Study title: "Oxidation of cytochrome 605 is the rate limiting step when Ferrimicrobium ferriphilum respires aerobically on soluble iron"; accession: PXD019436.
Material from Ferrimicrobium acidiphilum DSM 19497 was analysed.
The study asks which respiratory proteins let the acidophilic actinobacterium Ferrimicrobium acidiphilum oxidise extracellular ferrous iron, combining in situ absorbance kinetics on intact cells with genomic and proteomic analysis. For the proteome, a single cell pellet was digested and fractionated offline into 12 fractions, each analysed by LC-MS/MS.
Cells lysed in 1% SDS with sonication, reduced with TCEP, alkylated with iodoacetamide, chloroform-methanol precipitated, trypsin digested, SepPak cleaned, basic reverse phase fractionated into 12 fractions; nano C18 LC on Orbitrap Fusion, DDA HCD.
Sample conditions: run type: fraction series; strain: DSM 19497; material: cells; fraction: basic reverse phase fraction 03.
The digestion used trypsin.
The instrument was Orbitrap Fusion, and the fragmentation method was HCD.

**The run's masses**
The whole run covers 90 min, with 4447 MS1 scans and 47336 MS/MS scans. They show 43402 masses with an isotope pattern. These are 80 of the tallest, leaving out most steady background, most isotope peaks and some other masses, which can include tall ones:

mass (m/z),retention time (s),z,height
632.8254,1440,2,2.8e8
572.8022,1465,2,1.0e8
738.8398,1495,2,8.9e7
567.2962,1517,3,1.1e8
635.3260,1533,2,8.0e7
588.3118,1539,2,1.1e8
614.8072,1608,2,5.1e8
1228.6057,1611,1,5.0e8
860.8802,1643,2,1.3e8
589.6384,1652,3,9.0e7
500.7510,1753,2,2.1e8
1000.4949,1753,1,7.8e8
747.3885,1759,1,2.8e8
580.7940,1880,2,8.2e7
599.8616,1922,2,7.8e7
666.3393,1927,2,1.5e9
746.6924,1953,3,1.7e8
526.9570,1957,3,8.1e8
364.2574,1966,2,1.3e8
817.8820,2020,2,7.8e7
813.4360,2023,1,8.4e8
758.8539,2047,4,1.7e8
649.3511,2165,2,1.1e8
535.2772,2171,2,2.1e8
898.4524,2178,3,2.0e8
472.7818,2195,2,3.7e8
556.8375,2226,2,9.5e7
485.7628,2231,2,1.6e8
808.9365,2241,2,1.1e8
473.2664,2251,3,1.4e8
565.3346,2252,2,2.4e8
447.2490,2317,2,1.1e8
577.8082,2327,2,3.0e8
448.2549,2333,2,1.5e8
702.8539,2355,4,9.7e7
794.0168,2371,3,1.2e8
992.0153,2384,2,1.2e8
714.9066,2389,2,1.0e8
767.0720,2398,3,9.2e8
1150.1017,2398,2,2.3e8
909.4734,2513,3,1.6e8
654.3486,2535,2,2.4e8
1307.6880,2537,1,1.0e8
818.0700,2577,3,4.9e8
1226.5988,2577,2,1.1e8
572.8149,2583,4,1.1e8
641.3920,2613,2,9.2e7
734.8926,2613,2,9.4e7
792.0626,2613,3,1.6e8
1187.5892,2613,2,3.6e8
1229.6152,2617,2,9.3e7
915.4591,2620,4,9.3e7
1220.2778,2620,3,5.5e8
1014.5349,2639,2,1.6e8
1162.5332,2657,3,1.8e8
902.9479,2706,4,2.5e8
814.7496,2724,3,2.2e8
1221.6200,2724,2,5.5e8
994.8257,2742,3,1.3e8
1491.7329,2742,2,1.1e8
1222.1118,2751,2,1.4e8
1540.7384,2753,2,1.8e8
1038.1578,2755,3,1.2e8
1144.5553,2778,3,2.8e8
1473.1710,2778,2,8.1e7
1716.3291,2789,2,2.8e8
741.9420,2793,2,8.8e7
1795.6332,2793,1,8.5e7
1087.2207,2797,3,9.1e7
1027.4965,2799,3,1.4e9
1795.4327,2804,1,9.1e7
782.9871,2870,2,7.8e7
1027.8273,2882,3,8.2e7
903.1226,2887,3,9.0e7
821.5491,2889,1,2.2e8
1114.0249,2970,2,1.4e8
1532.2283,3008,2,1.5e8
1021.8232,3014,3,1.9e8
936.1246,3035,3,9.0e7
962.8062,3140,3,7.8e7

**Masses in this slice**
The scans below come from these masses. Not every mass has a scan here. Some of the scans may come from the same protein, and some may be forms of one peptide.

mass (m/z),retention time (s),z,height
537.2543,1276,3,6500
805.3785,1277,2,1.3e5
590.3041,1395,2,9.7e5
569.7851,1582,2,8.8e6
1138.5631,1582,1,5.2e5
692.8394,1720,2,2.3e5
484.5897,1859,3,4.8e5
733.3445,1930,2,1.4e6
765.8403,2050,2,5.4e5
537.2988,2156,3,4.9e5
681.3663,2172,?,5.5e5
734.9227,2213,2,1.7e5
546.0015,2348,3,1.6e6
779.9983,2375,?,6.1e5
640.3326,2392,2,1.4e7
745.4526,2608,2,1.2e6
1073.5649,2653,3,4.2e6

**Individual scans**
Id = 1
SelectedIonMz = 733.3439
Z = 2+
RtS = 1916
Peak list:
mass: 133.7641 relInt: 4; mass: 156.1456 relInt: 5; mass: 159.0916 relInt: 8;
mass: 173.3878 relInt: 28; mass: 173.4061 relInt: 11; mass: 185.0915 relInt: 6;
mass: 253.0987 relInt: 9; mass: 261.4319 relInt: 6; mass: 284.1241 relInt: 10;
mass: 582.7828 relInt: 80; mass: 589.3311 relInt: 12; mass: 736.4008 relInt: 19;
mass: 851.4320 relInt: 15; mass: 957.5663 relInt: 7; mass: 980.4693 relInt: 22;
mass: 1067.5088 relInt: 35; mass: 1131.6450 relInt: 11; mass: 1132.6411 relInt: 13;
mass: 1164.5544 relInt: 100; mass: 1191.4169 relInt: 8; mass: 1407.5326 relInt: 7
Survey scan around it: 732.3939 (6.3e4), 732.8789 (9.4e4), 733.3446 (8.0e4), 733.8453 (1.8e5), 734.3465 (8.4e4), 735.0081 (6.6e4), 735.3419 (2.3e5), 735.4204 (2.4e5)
Fragment annotation:
ion	m/z
y5	589.3311
y6 +F	736.4008
y7 +D	851.4320
y8 +E	980.4693
y9 +S	1067.5088
y10 +P	1164.5544
y10^2	582.7828
b3-H2O	284.1241
int. PS	185.0915
Peptide call: DSVPSEDFSVVQ[+0.9840]R
Conf.: good

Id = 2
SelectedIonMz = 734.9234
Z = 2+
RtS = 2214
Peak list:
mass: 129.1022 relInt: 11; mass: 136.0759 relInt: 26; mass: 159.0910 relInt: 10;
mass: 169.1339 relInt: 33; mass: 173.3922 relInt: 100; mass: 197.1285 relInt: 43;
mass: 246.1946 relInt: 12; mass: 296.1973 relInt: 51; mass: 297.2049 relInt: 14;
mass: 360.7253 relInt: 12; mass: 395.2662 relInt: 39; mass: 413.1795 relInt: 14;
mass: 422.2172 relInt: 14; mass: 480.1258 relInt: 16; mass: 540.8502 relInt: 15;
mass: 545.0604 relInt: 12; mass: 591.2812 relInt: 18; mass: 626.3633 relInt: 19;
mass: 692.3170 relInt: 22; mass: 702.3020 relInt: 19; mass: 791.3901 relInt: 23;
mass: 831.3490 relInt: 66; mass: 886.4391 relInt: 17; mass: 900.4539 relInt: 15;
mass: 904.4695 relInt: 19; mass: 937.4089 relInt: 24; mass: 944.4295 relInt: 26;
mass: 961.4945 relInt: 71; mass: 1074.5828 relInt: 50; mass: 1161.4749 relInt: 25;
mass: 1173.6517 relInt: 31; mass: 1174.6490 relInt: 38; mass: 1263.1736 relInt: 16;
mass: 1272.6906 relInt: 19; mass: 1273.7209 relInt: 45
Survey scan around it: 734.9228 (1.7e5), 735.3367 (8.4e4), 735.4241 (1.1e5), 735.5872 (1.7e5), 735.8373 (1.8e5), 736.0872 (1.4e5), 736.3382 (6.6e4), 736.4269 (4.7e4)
Fragment annotation:
ion	m/z
y5	591.2812
y6 +T	692.3170
y7 +V	791.3901
y8 +L	904.4695
y9 +G	961.4945
y10 +L	1074.5828
y11 +V	1173.6517
b2 +PV	197.1285
b3 +V	296.1973
b4 +V	395.2662
y1-H2O	129.1022
a2	169.1339
y11+i	1174.6490
Peptide call: PVVVLGLVTSNQDK
Conf.: firm

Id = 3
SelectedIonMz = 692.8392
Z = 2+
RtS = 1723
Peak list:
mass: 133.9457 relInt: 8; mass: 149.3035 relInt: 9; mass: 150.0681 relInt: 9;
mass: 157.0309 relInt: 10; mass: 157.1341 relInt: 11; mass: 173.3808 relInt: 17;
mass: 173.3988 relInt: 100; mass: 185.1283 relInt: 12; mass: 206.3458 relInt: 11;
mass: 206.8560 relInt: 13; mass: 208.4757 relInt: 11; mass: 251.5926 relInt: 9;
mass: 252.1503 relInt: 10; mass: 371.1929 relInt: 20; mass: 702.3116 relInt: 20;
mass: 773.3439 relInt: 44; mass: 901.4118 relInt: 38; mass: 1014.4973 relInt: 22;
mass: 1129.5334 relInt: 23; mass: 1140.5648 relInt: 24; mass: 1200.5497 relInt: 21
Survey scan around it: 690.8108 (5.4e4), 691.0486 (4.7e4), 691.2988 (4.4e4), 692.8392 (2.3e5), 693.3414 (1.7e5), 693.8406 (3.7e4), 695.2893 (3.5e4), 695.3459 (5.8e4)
Fragment annotation:
ion	m/z
y6	702.3116
y7 +A	773.3439
y8 +Q	901.4118
y9 +L	1014.4973
y10 +D	1129.5334
y11 +A	1200.5497
b2 +AL	185.1283
b4 +AD	371.1929
b11	1140.5648
a2	157.1341
Peptide call: ALADLQADARDPE
Conf.: firm

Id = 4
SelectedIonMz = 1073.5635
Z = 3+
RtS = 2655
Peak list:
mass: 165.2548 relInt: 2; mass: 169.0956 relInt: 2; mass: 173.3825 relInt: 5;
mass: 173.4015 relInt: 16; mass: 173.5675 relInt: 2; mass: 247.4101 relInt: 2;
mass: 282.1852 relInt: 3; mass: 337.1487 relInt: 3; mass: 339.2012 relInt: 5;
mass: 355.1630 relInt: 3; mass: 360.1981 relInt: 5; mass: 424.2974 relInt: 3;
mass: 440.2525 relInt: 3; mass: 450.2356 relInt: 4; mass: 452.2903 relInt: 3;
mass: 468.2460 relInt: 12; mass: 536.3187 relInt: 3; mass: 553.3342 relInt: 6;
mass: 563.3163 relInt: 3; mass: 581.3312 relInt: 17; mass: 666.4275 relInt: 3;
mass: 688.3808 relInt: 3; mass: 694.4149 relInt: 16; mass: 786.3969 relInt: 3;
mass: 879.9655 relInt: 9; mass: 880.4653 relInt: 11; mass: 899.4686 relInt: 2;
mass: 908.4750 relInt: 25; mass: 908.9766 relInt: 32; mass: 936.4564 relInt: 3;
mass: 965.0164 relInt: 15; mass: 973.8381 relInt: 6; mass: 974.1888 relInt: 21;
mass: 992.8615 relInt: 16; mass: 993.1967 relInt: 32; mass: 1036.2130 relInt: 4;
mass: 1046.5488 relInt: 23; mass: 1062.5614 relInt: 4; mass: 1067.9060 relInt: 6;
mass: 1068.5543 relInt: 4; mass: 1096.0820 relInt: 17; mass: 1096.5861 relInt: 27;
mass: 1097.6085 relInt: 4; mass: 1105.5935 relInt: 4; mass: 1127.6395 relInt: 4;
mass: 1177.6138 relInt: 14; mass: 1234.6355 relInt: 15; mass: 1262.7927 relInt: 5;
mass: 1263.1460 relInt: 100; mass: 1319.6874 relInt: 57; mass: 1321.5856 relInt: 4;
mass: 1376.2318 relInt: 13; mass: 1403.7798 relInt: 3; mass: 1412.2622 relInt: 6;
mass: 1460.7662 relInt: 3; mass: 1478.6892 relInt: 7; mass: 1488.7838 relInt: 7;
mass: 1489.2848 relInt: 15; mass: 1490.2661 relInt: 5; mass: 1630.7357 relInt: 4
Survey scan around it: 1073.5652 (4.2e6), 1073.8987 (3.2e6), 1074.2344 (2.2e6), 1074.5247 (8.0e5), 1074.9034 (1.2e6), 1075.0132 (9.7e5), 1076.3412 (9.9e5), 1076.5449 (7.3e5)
Fragment annotation:
ion	m/z
y3 +NAR	360.1981
y16^2	879.9655
y17^2 +G	908.4750
y18^2 +L	965.0164
y19^2 +Y	1046.5488
y20^2 +V	1096.0820
y21^2 +Y	1177.6138
y22^2 +N	1234.6355
y23^2 +G	1263.1460
y24^2 +I	1319.6874
y25^2 +L	1376.2318
y28^2 +GPA	1488.7838
y28^3	992.8615
b5	468.2460
b6 +L	581.3312
b7 +I	694.4149
y17-H2O^2	899.4686
b5-H2O	450.2356
b6-H2O	563.3163
a5	440.2525
a6	553.3342
int. GPAL	339.2012
int. EGPA	355.1630
int. PALIG	452.2903
y16^2+i	880.4653
y17^2+i	908.9766
y28^3+i	993.1967
y20^2+i	1096.5861
y28^2+i	1489.2848
Peptide call: IEGPALIGNYVYLGPGTEIRPYTVLGDNAR
Conf.: good

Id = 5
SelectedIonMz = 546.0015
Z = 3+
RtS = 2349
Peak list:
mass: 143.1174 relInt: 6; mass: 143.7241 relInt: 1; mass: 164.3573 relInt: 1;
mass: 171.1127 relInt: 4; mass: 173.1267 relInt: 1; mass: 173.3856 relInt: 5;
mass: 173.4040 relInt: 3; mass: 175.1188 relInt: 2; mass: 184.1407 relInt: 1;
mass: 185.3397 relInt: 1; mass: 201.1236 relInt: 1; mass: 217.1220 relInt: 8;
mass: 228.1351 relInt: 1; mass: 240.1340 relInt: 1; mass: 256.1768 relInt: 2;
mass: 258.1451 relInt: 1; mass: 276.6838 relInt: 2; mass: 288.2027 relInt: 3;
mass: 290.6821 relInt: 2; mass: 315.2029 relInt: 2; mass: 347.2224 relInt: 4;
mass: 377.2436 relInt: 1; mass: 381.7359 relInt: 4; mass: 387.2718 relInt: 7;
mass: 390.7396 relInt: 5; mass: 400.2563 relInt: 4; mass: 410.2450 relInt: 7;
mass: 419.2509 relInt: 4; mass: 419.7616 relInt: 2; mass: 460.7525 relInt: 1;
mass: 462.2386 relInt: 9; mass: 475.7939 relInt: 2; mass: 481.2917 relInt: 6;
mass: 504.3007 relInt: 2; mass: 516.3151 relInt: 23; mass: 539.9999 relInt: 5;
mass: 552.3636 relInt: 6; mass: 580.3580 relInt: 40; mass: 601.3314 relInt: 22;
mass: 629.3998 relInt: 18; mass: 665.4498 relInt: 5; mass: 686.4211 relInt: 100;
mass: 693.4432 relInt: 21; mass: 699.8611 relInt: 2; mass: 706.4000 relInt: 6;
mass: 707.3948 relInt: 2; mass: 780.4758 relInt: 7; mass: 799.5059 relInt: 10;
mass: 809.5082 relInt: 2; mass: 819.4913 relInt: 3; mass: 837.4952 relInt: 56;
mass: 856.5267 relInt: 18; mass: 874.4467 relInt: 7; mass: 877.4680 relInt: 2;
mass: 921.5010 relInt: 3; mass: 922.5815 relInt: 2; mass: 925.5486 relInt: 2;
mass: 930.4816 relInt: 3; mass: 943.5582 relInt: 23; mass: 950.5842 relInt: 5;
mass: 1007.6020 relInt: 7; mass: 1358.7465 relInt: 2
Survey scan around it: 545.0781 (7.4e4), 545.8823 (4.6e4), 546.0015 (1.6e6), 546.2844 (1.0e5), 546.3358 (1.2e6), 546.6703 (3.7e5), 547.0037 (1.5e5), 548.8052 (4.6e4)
Fragment annotation:
ion	m/z
y1 +R	175.1188
y2 +I	288.2027
y3 +V	387.2718
y4 +E	516.3151
y5 +L	629.3998
y5^2	315.2029
y6 +G	686.4211
y7 +I	799.5059
y7^2	400.2563
y8 +G	856.5267
y9 +S	943.5582
b2 +VR	256.1768
b5 +PAG	481.2917
b6 +V	580.3580
b6^2	290.6821
b7 +L	693.4432
b7^2	347.2224
b8 +S	780.4758
b8^2	390.7396
b9 +G	837.4952
b9^2	419.2509
b10 +I	950.5842
b10^2	475.7939
b11 +G	1007.6020
b11^2	504.3007
y8-H2O^2	419.7616
y9-H2O	925.5486
b8-H2O^2	381.7359
b9-H2O	819.4913
b9-H2O^2	410.2450
a6	552.3636
a7	665.4498
a10	922.5815
p-H2O^3	539.9999
int. GI-CO	143.1174
int. GI	171.1127
int. LS	201.1236
int. AGV	228.1351
int. LSG-H2O	240.1340
int. LSG	258.1451
Peptide call: VRPAGVLSGIGLEVIR
Conf.: firm

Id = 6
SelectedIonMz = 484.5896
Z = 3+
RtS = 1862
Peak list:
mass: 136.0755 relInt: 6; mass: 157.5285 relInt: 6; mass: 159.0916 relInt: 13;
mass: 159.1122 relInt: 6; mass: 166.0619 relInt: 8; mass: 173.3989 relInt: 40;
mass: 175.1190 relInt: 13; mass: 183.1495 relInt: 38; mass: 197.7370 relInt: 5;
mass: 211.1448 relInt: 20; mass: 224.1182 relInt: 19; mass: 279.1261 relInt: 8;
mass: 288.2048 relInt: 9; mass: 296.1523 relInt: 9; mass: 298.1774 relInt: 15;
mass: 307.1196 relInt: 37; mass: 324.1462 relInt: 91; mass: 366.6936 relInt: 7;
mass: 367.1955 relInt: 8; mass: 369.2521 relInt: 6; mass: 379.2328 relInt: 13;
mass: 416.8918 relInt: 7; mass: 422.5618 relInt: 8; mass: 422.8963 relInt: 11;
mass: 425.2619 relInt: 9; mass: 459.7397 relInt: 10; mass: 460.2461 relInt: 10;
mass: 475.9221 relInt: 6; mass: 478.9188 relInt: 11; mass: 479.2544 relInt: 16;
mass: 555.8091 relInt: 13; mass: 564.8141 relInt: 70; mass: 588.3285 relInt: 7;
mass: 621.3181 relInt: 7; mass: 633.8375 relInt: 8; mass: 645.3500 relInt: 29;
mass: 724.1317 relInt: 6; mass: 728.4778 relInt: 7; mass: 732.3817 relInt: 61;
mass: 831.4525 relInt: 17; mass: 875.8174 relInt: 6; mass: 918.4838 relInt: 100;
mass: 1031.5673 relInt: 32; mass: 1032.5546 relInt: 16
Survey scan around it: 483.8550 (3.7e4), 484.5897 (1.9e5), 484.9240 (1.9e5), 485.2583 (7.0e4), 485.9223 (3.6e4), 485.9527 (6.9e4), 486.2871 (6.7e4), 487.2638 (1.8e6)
Fragment annotation:
ion	m/z
y1 +R	175.1190
y2 +I	288.2048
y3 +H	425.2619
y4 +Y	588.3285
y5 +G	645.3500
y6 +S	732.3817
y6^2	366.6936
y7 +V	831.4525
y8 +S	918.4838
y8^2	459.7397
y9 +L	1031.5673
y10^2 +P	564.8141
y11^3 +H	422.5618
b2 +WH	324.1462
b5 +PLS	621.3181
y10-H2O^2	555.8091
a2	296.1523
p-NH3^3	478.9188
int. PL-CO	183.1495
int. PL	211.1448
int. PLS	298.1774
imm. Y	136.0755
imm. W	159.0916
y11^3+i	422.8963
y8^2+i	460.2461
p-NH3^3+i	479.2544
Peptide call: WHPLSVSGYHIR
Conf.: firm

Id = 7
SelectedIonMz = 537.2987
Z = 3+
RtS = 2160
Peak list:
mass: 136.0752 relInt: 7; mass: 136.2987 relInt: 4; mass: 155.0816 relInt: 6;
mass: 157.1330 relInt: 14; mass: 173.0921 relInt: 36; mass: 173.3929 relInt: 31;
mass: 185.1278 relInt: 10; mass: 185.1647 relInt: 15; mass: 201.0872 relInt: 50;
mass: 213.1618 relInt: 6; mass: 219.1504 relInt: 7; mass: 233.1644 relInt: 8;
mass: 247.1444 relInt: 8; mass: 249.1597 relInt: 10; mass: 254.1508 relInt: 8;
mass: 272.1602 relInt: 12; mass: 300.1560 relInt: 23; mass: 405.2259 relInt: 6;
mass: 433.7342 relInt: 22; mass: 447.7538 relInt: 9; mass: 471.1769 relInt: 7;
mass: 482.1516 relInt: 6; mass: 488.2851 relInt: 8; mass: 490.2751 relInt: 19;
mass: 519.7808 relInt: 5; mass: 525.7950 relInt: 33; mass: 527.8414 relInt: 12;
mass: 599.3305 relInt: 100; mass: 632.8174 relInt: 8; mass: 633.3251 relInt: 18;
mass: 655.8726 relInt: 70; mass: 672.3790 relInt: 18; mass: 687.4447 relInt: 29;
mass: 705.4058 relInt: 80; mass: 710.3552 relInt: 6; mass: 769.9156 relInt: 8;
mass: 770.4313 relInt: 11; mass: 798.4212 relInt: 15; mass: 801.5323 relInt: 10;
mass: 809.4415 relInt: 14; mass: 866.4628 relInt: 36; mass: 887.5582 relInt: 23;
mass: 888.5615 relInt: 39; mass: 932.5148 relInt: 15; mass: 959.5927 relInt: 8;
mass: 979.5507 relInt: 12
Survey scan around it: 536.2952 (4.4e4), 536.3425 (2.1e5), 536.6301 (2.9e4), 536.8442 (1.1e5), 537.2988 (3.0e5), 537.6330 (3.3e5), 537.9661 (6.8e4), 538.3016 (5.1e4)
Fragment annotation:
ion	m/z
y5	672.3790
y6 +H	809.4415
y6^2	405.2259
y7 +G	866.4628
y7^2	433.7342
y8 +L	979.5507
y8^2	490.2751
y9^2 +A	525.7950
y10^2 +F	599.3305
y11^2 +L	655.8726
y12^2 +V	705.4058
b2 +AE	201.0872
b3 +V	300.1560
a2	173.0921
a3	272.1602
int. AL-CO	157.1330
int. AL	185.1278
int. VL-CO	185.1647
int. VL	213.1618
Peptide call: AEVLFALGHQLQQR
Conf.: firm

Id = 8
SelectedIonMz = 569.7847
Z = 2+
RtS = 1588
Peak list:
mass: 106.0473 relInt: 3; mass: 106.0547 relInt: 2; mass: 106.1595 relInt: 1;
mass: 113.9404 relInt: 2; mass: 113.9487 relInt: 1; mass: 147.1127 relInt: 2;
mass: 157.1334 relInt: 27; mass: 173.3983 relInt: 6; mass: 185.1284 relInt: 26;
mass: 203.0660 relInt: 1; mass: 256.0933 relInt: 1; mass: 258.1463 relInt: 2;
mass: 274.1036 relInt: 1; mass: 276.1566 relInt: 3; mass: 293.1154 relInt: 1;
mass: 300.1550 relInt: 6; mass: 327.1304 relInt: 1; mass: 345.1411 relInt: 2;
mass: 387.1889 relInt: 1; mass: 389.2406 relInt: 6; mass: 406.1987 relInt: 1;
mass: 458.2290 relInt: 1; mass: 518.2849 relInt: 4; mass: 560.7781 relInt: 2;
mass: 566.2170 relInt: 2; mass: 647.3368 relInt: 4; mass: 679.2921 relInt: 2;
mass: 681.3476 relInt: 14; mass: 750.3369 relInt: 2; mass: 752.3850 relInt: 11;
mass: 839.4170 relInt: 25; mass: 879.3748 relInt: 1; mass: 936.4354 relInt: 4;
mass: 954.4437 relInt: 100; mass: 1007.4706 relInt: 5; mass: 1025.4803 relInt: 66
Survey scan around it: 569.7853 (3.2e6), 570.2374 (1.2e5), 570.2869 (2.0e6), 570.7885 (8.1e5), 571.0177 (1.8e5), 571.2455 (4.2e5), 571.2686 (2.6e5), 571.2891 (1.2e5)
Fragment annotation:
ion	m/z
y1 +K	147.1127
y2 +E	276.1566
y3 +L	389.2406
y4 +E	518.2849
y5 +Y	681.3476
y6 +A	752.3850
y7 +S	839.4170
y8 +D	954.4437
y9 +A	1025.4803
b2 +IA	185.1284
b3 +D	300.1550
b4 +S	387.1889
b5 +A	458.2290
b7 +YE	750.3369
y2-H2O	258.1463
y8-H2O	936.4354
y9-H2O	1007.4706
a2	157.1334
p-H2O^2	560.7781
int. DS	203.0660
int. ADS-H2O	256.0933
int. ADS	274.1036
int. YE	293.1154
int. ADSA	345.1411
int. YEL	406.1987
Peptide call: IADSAYELEK
Conf.: firm

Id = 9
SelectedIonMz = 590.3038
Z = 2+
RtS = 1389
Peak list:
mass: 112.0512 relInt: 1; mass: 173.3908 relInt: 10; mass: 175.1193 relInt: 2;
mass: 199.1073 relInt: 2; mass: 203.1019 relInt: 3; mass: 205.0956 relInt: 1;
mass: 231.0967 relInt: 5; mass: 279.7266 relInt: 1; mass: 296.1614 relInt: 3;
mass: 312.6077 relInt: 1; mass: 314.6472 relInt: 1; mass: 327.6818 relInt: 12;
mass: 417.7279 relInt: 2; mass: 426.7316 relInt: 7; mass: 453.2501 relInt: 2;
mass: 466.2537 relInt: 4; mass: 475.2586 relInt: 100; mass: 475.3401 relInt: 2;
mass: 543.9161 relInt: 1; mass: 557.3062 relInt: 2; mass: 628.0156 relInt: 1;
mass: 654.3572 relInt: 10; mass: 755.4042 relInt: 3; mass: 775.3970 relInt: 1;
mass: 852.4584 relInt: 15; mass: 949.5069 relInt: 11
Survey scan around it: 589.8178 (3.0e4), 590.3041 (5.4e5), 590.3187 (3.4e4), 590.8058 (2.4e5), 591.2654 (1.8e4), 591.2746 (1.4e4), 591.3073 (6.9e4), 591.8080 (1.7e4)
Fragment annotation:
ion	m/z
y1 +R	175.1193
y5	557.3062
y6 +P	654.3572
y6^2	327.6818
y7 +T	755.4042
y8 +P	852.4584
y8^2	426.7316
y9 +P	949.5069
y9^2	475.2586
b2 +TE	231.0967
y8-H2O^2	417.7279
y9-H2O^2	466.2537
a2	203.1019
int. PT	199.1073
int. PPT	296.1614
Peptide call: TEPPTPPVADR
Conf.: firm

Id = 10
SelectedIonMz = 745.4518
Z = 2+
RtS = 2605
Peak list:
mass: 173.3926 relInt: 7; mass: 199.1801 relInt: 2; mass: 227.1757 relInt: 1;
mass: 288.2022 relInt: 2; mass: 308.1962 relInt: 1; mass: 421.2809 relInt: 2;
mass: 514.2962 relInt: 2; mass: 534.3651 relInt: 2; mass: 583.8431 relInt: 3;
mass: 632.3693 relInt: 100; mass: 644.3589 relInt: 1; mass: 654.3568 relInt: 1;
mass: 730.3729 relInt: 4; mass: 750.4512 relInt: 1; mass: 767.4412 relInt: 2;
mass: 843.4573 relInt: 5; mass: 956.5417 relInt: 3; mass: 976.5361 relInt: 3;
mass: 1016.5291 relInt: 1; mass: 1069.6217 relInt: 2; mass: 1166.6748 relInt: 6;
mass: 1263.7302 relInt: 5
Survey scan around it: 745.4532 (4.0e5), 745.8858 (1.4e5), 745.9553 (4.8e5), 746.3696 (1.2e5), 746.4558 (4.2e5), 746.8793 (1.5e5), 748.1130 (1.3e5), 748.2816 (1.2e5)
Fragment annotation:
ion	m/z
y2 +LR	288.2022
y4 +PE	514.2962
y6 +SE	730.3729
y7 +I	843.4573
y8 +I	956.5417
y9 +L	1069.6217
y10 +P	1166.6748
y10^2	583.8431
y11 +P	1263.7302
y11^2	632.3693
b2 +LL	227.1757
b4 +PP	421.2809
b5 +L	534.3651
a2	199.1801
int. LPP	308.1962
Peptide call: LLPPLIISEPELR
Conf.: firm

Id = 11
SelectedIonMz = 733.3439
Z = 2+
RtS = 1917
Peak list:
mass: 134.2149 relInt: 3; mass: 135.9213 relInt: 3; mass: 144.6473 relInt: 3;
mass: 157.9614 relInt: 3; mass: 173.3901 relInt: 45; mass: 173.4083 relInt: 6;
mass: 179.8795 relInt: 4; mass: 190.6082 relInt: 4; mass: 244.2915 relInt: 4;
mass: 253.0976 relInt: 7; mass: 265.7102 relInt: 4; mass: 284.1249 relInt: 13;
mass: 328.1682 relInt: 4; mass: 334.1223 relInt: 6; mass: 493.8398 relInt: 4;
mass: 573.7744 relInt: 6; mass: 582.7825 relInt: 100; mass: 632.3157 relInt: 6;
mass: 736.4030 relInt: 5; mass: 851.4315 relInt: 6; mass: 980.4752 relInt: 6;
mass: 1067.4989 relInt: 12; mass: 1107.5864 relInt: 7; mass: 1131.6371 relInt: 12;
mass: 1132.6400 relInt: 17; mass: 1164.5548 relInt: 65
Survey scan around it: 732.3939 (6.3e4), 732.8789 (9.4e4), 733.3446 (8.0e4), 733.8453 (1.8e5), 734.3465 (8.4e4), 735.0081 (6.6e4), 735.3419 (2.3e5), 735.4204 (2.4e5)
Same precursor as scan 1 and at about the same time. Recurring here: scan 1's y6, y7, y8, y9, y10 and y10^2.
Fragment annotation:
ion	m/z
y6	736.4030
y7 +D	851.4315
y8 +E	980.4752
y9 +S	1067.4989
y10 +P	1164.5548
y10^2	582.7825
y11^2 +V	632.3157
y10-H2O^2	573.7744
b3-H2O	284.1249
Peptide call: DSVPSEDFSVVQ[+0.9840]R
Conf.: good

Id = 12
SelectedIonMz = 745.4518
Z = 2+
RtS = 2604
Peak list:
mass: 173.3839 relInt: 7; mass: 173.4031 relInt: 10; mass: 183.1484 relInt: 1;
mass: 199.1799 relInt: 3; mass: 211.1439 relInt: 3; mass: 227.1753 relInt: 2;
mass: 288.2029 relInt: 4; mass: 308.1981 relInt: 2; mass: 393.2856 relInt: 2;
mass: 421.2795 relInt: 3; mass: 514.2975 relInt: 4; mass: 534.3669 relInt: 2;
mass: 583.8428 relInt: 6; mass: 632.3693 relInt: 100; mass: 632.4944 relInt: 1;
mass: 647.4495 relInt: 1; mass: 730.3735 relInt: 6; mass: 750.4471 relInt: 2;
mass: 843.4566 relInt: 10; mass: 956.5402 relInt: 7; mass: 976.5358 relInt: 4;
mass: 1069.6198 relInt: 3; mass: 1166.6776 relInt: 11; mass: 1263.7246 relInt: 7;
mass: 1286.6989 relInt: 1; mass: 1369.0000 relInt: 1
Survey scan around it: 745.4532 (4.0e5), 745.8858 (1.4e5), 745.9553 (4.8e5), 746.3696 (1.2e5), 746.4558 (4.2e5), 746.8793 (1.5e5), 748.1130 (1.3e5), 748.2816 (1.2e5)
Same precursor as scan 10 and at about the same time. Shared peaks include scan 10's y6, y7, y8, y9, y10, y10^2, y11 and y11^2.
Fragment annotation:
ion	m/z
y2 +LR	288.2029
y4 +PE	514.2975
y6 +SE	730.3735
y7 +I	843.4566
y8 +I	956.5402
y9 +L	1069.6198
y10 +P	1166.6776
y10^2	583.8428
y11 +P	1263.7246
y11^2	632.3693
b2 +LL	227.1753
b4 +PP	421.2795
b5 +L	534.3669
b6 +I	647.4495
a2	199.1799
a4	393.2856
int. LP-CO	183.1484
int. LP	211.1439
int. LPP	308.1981
Peptide call: LLPPLIISEPELR
Conf.: firm

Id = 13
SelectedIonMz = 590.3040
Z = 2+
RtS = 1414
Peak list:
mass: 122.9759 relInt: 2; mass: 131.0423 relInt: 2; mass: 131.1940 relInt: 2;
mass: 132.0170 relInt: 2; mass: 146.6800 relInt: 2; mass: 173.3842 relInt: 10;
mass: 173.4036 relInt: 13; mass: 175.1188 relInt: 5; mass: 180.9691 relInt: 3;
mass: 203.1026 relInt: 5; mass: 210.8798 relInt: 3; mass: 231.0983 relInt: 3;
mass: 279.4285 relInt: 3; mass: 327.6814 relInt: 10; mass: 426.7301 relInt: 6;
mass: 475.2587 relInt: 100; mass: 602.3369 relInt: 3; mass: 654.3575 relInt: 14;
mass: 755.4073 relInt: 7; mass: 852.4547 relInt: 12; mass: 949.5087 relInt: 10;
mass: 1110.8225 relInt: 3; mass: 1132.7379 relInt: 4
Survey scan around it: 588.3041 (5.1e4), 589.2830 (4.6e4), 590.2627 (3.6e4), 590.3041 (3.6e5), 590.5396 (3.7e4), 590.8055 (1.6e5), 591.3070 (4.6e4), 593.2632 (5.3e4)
The same precursor as scan 9 and at about the same time. The peaks in common include scan 9's y1, y6, y6^2, y7, y8, y8^2, y9 and y9^2.
Fragment annotation:
ion	m/z
y1 +R	175.1188
y6	654.3575
y6^2	327.6814
y7 +T	755.4073
y8 +P	852.4547
y8^2	426.7301
y9 +P	949.5087
y9^2	475.2587
b2 +TE	231.0983
a2	203.1026
Peptide call: TEPPTPPVADR
Conf.: firm

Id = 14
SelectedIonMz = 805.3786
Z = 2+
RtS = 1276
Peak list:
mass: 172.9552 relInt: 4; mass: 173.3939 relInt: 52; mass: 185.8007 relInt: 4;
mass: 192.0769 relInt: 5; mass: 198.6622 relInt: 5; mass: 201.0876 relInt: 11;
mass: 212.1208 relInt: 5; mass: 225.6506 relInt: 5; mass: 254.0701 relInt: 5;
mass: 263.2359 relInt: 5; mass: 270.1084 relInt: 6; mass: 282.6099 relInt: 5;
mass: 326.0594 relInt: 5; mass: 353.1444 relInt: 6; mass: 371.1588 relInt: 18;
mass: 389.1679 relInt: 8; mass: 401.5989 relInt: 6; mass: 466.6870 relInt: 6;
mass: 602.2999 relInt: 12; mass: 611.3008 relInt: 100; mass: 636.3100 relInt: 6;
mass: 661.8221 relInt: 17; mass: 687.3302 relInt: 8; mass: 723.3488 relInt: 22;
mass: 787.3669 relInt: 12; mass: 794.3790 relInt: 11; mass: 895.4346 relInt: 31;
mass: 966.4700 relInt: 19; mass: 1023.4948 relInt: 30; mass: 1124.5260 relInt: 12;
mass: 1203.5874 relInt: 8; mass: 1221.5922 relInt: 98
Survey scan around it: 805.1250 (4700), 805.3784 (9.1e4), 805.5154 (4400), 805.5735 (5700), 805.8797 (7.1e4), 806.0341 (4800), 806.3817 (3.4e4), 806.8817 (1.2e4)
Fragment annotation:
ion	m/z
y5	636.3100
y6 +S	723.3488
y7 +A	794.3790
y8 +T	895.4346
y9 +A	966.4700
y10 +G	1023.4948
y11 +T	1124.5260
y12 +P	1221.5922
y12^2	611.3008
y13^2 +T	661.8221
b2 +AE	201.0876
b4 +ST	389.1679
y12-H2O	1203.5874
y12-H2O^2	602.2999
b3-H2O	270.1084
b4-H2O	371.1588
Peptide call: AESTPTGATASTTQMR
Conf.: firm

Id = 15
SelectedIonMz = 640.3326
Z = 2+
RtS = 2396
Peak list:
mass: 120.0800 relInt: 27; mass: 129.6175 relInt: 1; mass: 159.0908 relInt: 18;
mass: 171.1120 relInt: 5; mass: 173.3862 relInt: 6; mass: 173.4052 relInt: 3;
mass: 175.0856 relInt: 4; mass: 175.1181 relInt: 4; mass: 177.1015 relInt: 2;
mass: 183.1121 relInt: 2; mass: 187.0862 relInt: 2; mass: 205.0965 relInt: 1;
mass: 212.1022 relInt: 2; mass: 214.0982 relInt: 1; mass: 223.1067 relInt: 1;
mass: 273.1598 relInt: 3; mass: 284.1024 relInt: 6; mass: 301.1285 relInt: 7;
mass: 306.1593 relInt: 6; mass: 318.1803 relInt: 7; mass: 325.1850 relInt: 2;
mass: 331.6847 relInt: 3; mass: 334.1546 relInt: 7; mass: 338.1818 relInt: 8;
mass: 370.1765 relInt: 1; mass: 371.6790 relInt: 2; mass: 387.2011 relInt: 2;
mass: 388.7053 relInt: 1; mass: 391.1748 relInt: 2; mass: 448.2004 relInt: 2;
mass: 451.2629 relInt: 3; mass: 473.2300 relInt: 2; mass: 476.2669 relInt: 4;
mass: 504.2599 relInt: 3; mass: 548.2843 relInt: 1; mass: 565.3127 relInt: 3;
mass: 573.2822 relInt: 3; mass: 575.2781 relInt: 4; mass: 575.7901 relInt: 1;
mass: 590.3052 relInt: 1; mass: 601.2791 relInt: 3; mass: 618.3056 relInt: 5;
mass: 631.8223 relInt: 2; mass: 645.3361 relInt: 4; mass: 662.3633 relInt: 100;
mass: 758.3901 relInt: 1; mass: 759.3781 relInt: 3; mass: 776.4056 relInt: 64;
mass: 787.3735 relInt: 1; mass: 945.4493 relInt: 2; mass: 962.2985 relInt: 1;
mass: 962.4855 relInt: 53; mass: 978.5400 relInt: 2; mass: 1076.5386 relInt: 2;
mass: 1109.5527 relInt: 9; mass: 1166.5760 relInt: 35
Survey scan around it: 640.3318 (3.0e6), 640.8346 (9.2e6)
Fragment annotation:
ion	m/z
y1 +R	175.1181
y2 +Y	338.1818
y3 +I	451.2629
y4 +N	565.3127
y5 +P	662.3633
y5^2	331.6847
y6 +N	776.4056
y6^2	388.7053
y7 +W	962.4855
y8 +F	1109.5527
y9 +G	1166.5760
b2 +IG	171.1120
b3 +F	318.1803
b4 +W	504.2599
b5 +N	618.3056
y4-NH3	548.2843
y5-NH3	645.3361
y6-NH3	759.3781
y7-NH3	945.4493
y7-NH3^2	473.2300
y9-NH3^2	575.2781
b5-NH3	601.2791
a4	476.2669
a5	590.3052
p-NH3^2	631.8223
int. GF-CO	177.1015
int. GF	205.0965
int. NP	212.1022
int. WN	301.1285
int. FW-CO	306.1593
int. PNI	325.1850
int. FW	334.1546
int. GFW	391.1748
int. FWN	448.2004
imm. F	120.0800
imm. W	159.0908
Peptide call: IGFWNPNIYR
Conf.: firm

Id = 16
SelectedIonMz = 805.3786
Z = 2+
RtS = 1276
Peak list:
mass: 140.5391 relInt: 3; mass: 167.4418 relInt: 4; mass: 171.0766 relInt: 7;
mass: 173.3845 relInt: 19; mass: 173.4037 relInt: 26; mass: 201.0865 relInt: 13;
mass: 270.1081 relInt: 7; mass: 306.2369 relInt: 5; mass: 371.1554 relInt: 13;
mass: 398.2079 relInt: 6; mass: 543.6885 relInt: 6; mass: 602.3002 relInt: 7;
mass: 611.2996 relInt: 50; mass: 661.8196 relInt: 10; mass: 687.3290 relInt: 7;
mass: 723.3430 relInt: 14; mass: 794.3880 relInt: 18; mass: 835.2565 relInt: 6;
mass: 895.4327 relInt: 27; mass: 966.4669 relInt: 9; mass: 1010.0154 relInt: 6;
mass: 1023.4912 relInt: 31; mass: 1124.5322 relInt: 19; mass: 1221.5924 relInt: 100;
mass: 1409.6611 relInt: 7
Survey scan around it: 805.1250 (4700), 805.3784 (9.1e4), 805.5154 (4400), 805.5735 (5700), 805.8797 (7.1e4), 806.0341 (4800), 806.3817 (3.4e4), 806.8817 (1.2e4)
Same precursor as scan 14 and at about the same time. The peaks in common include that scan's y7, y8, y9, y10, y11, y12, y12^2 and y13^2.
Fragment annotation:
ion	m/z
y6	723.3430
y7 +A	794.3880
y8 +T	895.4327
y9 +A	966.4669
y10 +G	1023.4912
y11 +T	1124.5322
y12 +P	1221.5924
y12^2	611.2996
y13^2 +T	661.8196
y14 +S	1409.6611
b2 +AE	201.0865
y12-H2O^2	602.3002
b3-H2O	270.1081
b4-H2O	371.1554
Peptide call: AESTPTGATASTTQMR
Conf.: firm

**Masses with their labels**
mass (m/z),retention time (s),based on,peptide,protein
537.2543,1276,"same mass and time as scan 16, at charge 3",AESTPTGATASTTQMR,pcp3
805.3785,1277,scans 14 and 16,AESTPTGATASTTQMR,pcp3
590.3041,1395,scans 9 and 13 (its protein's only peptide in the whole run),TEPPTPPVADR,pbuE (rests on one peptide)
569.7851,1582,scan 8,IADSAYELEK,mutB
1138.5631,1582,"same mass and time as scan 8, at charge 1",IADSAYELEK,mutB
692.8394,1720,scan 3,ALADLQADARDPE,mutB
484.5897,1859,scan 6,WHPLSVSGYHIR,mutB
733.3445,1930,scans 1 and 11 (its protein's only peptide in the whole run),DSVPSEDFSVVQ[+0.9840]R,ubiB1 (rests on one peptide)
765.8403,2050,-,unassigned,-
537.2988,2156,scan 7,AEVLFALGHQLQQR,Amidohydrolase (A0A0D8FWB9)
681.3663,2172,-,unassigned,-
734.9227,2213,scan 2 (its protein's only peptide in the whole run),PVVVLGLVTSNQDK,dITP/XTP pyrophosphatase (A0A0D8FUX7) (rests on one peptide)
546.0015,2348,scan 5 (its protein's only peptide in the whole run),VRPAGVLSGIGLEVIR,menD (rests on one peptide)
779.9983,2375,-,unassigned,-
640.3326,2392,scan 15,IGFWNPNIYR,pcp3
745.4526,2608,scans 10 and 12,LLPPLIISEPELR,argD
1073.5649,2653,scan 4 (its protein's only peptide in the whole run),IEGPALIGNYVYLGPGTEIRPYTVLGDNAR,hddC2 (rests on one peptide)

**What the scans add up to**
- Scans 3, 6 and 8: 3 peptides of Methylmalonyl-CoA mutase large subunit (mutB, A0A0D8FW88). These scans cover residues 222-233, 440-449 and 504-516 of its 552 residues.
- Scans 14, 15 and 16: 2 peptides of Pseudomonalisin (pcp3, A0A0D8FWC4). These scans cover residues 54-69 and 617-626 of its 703 residues.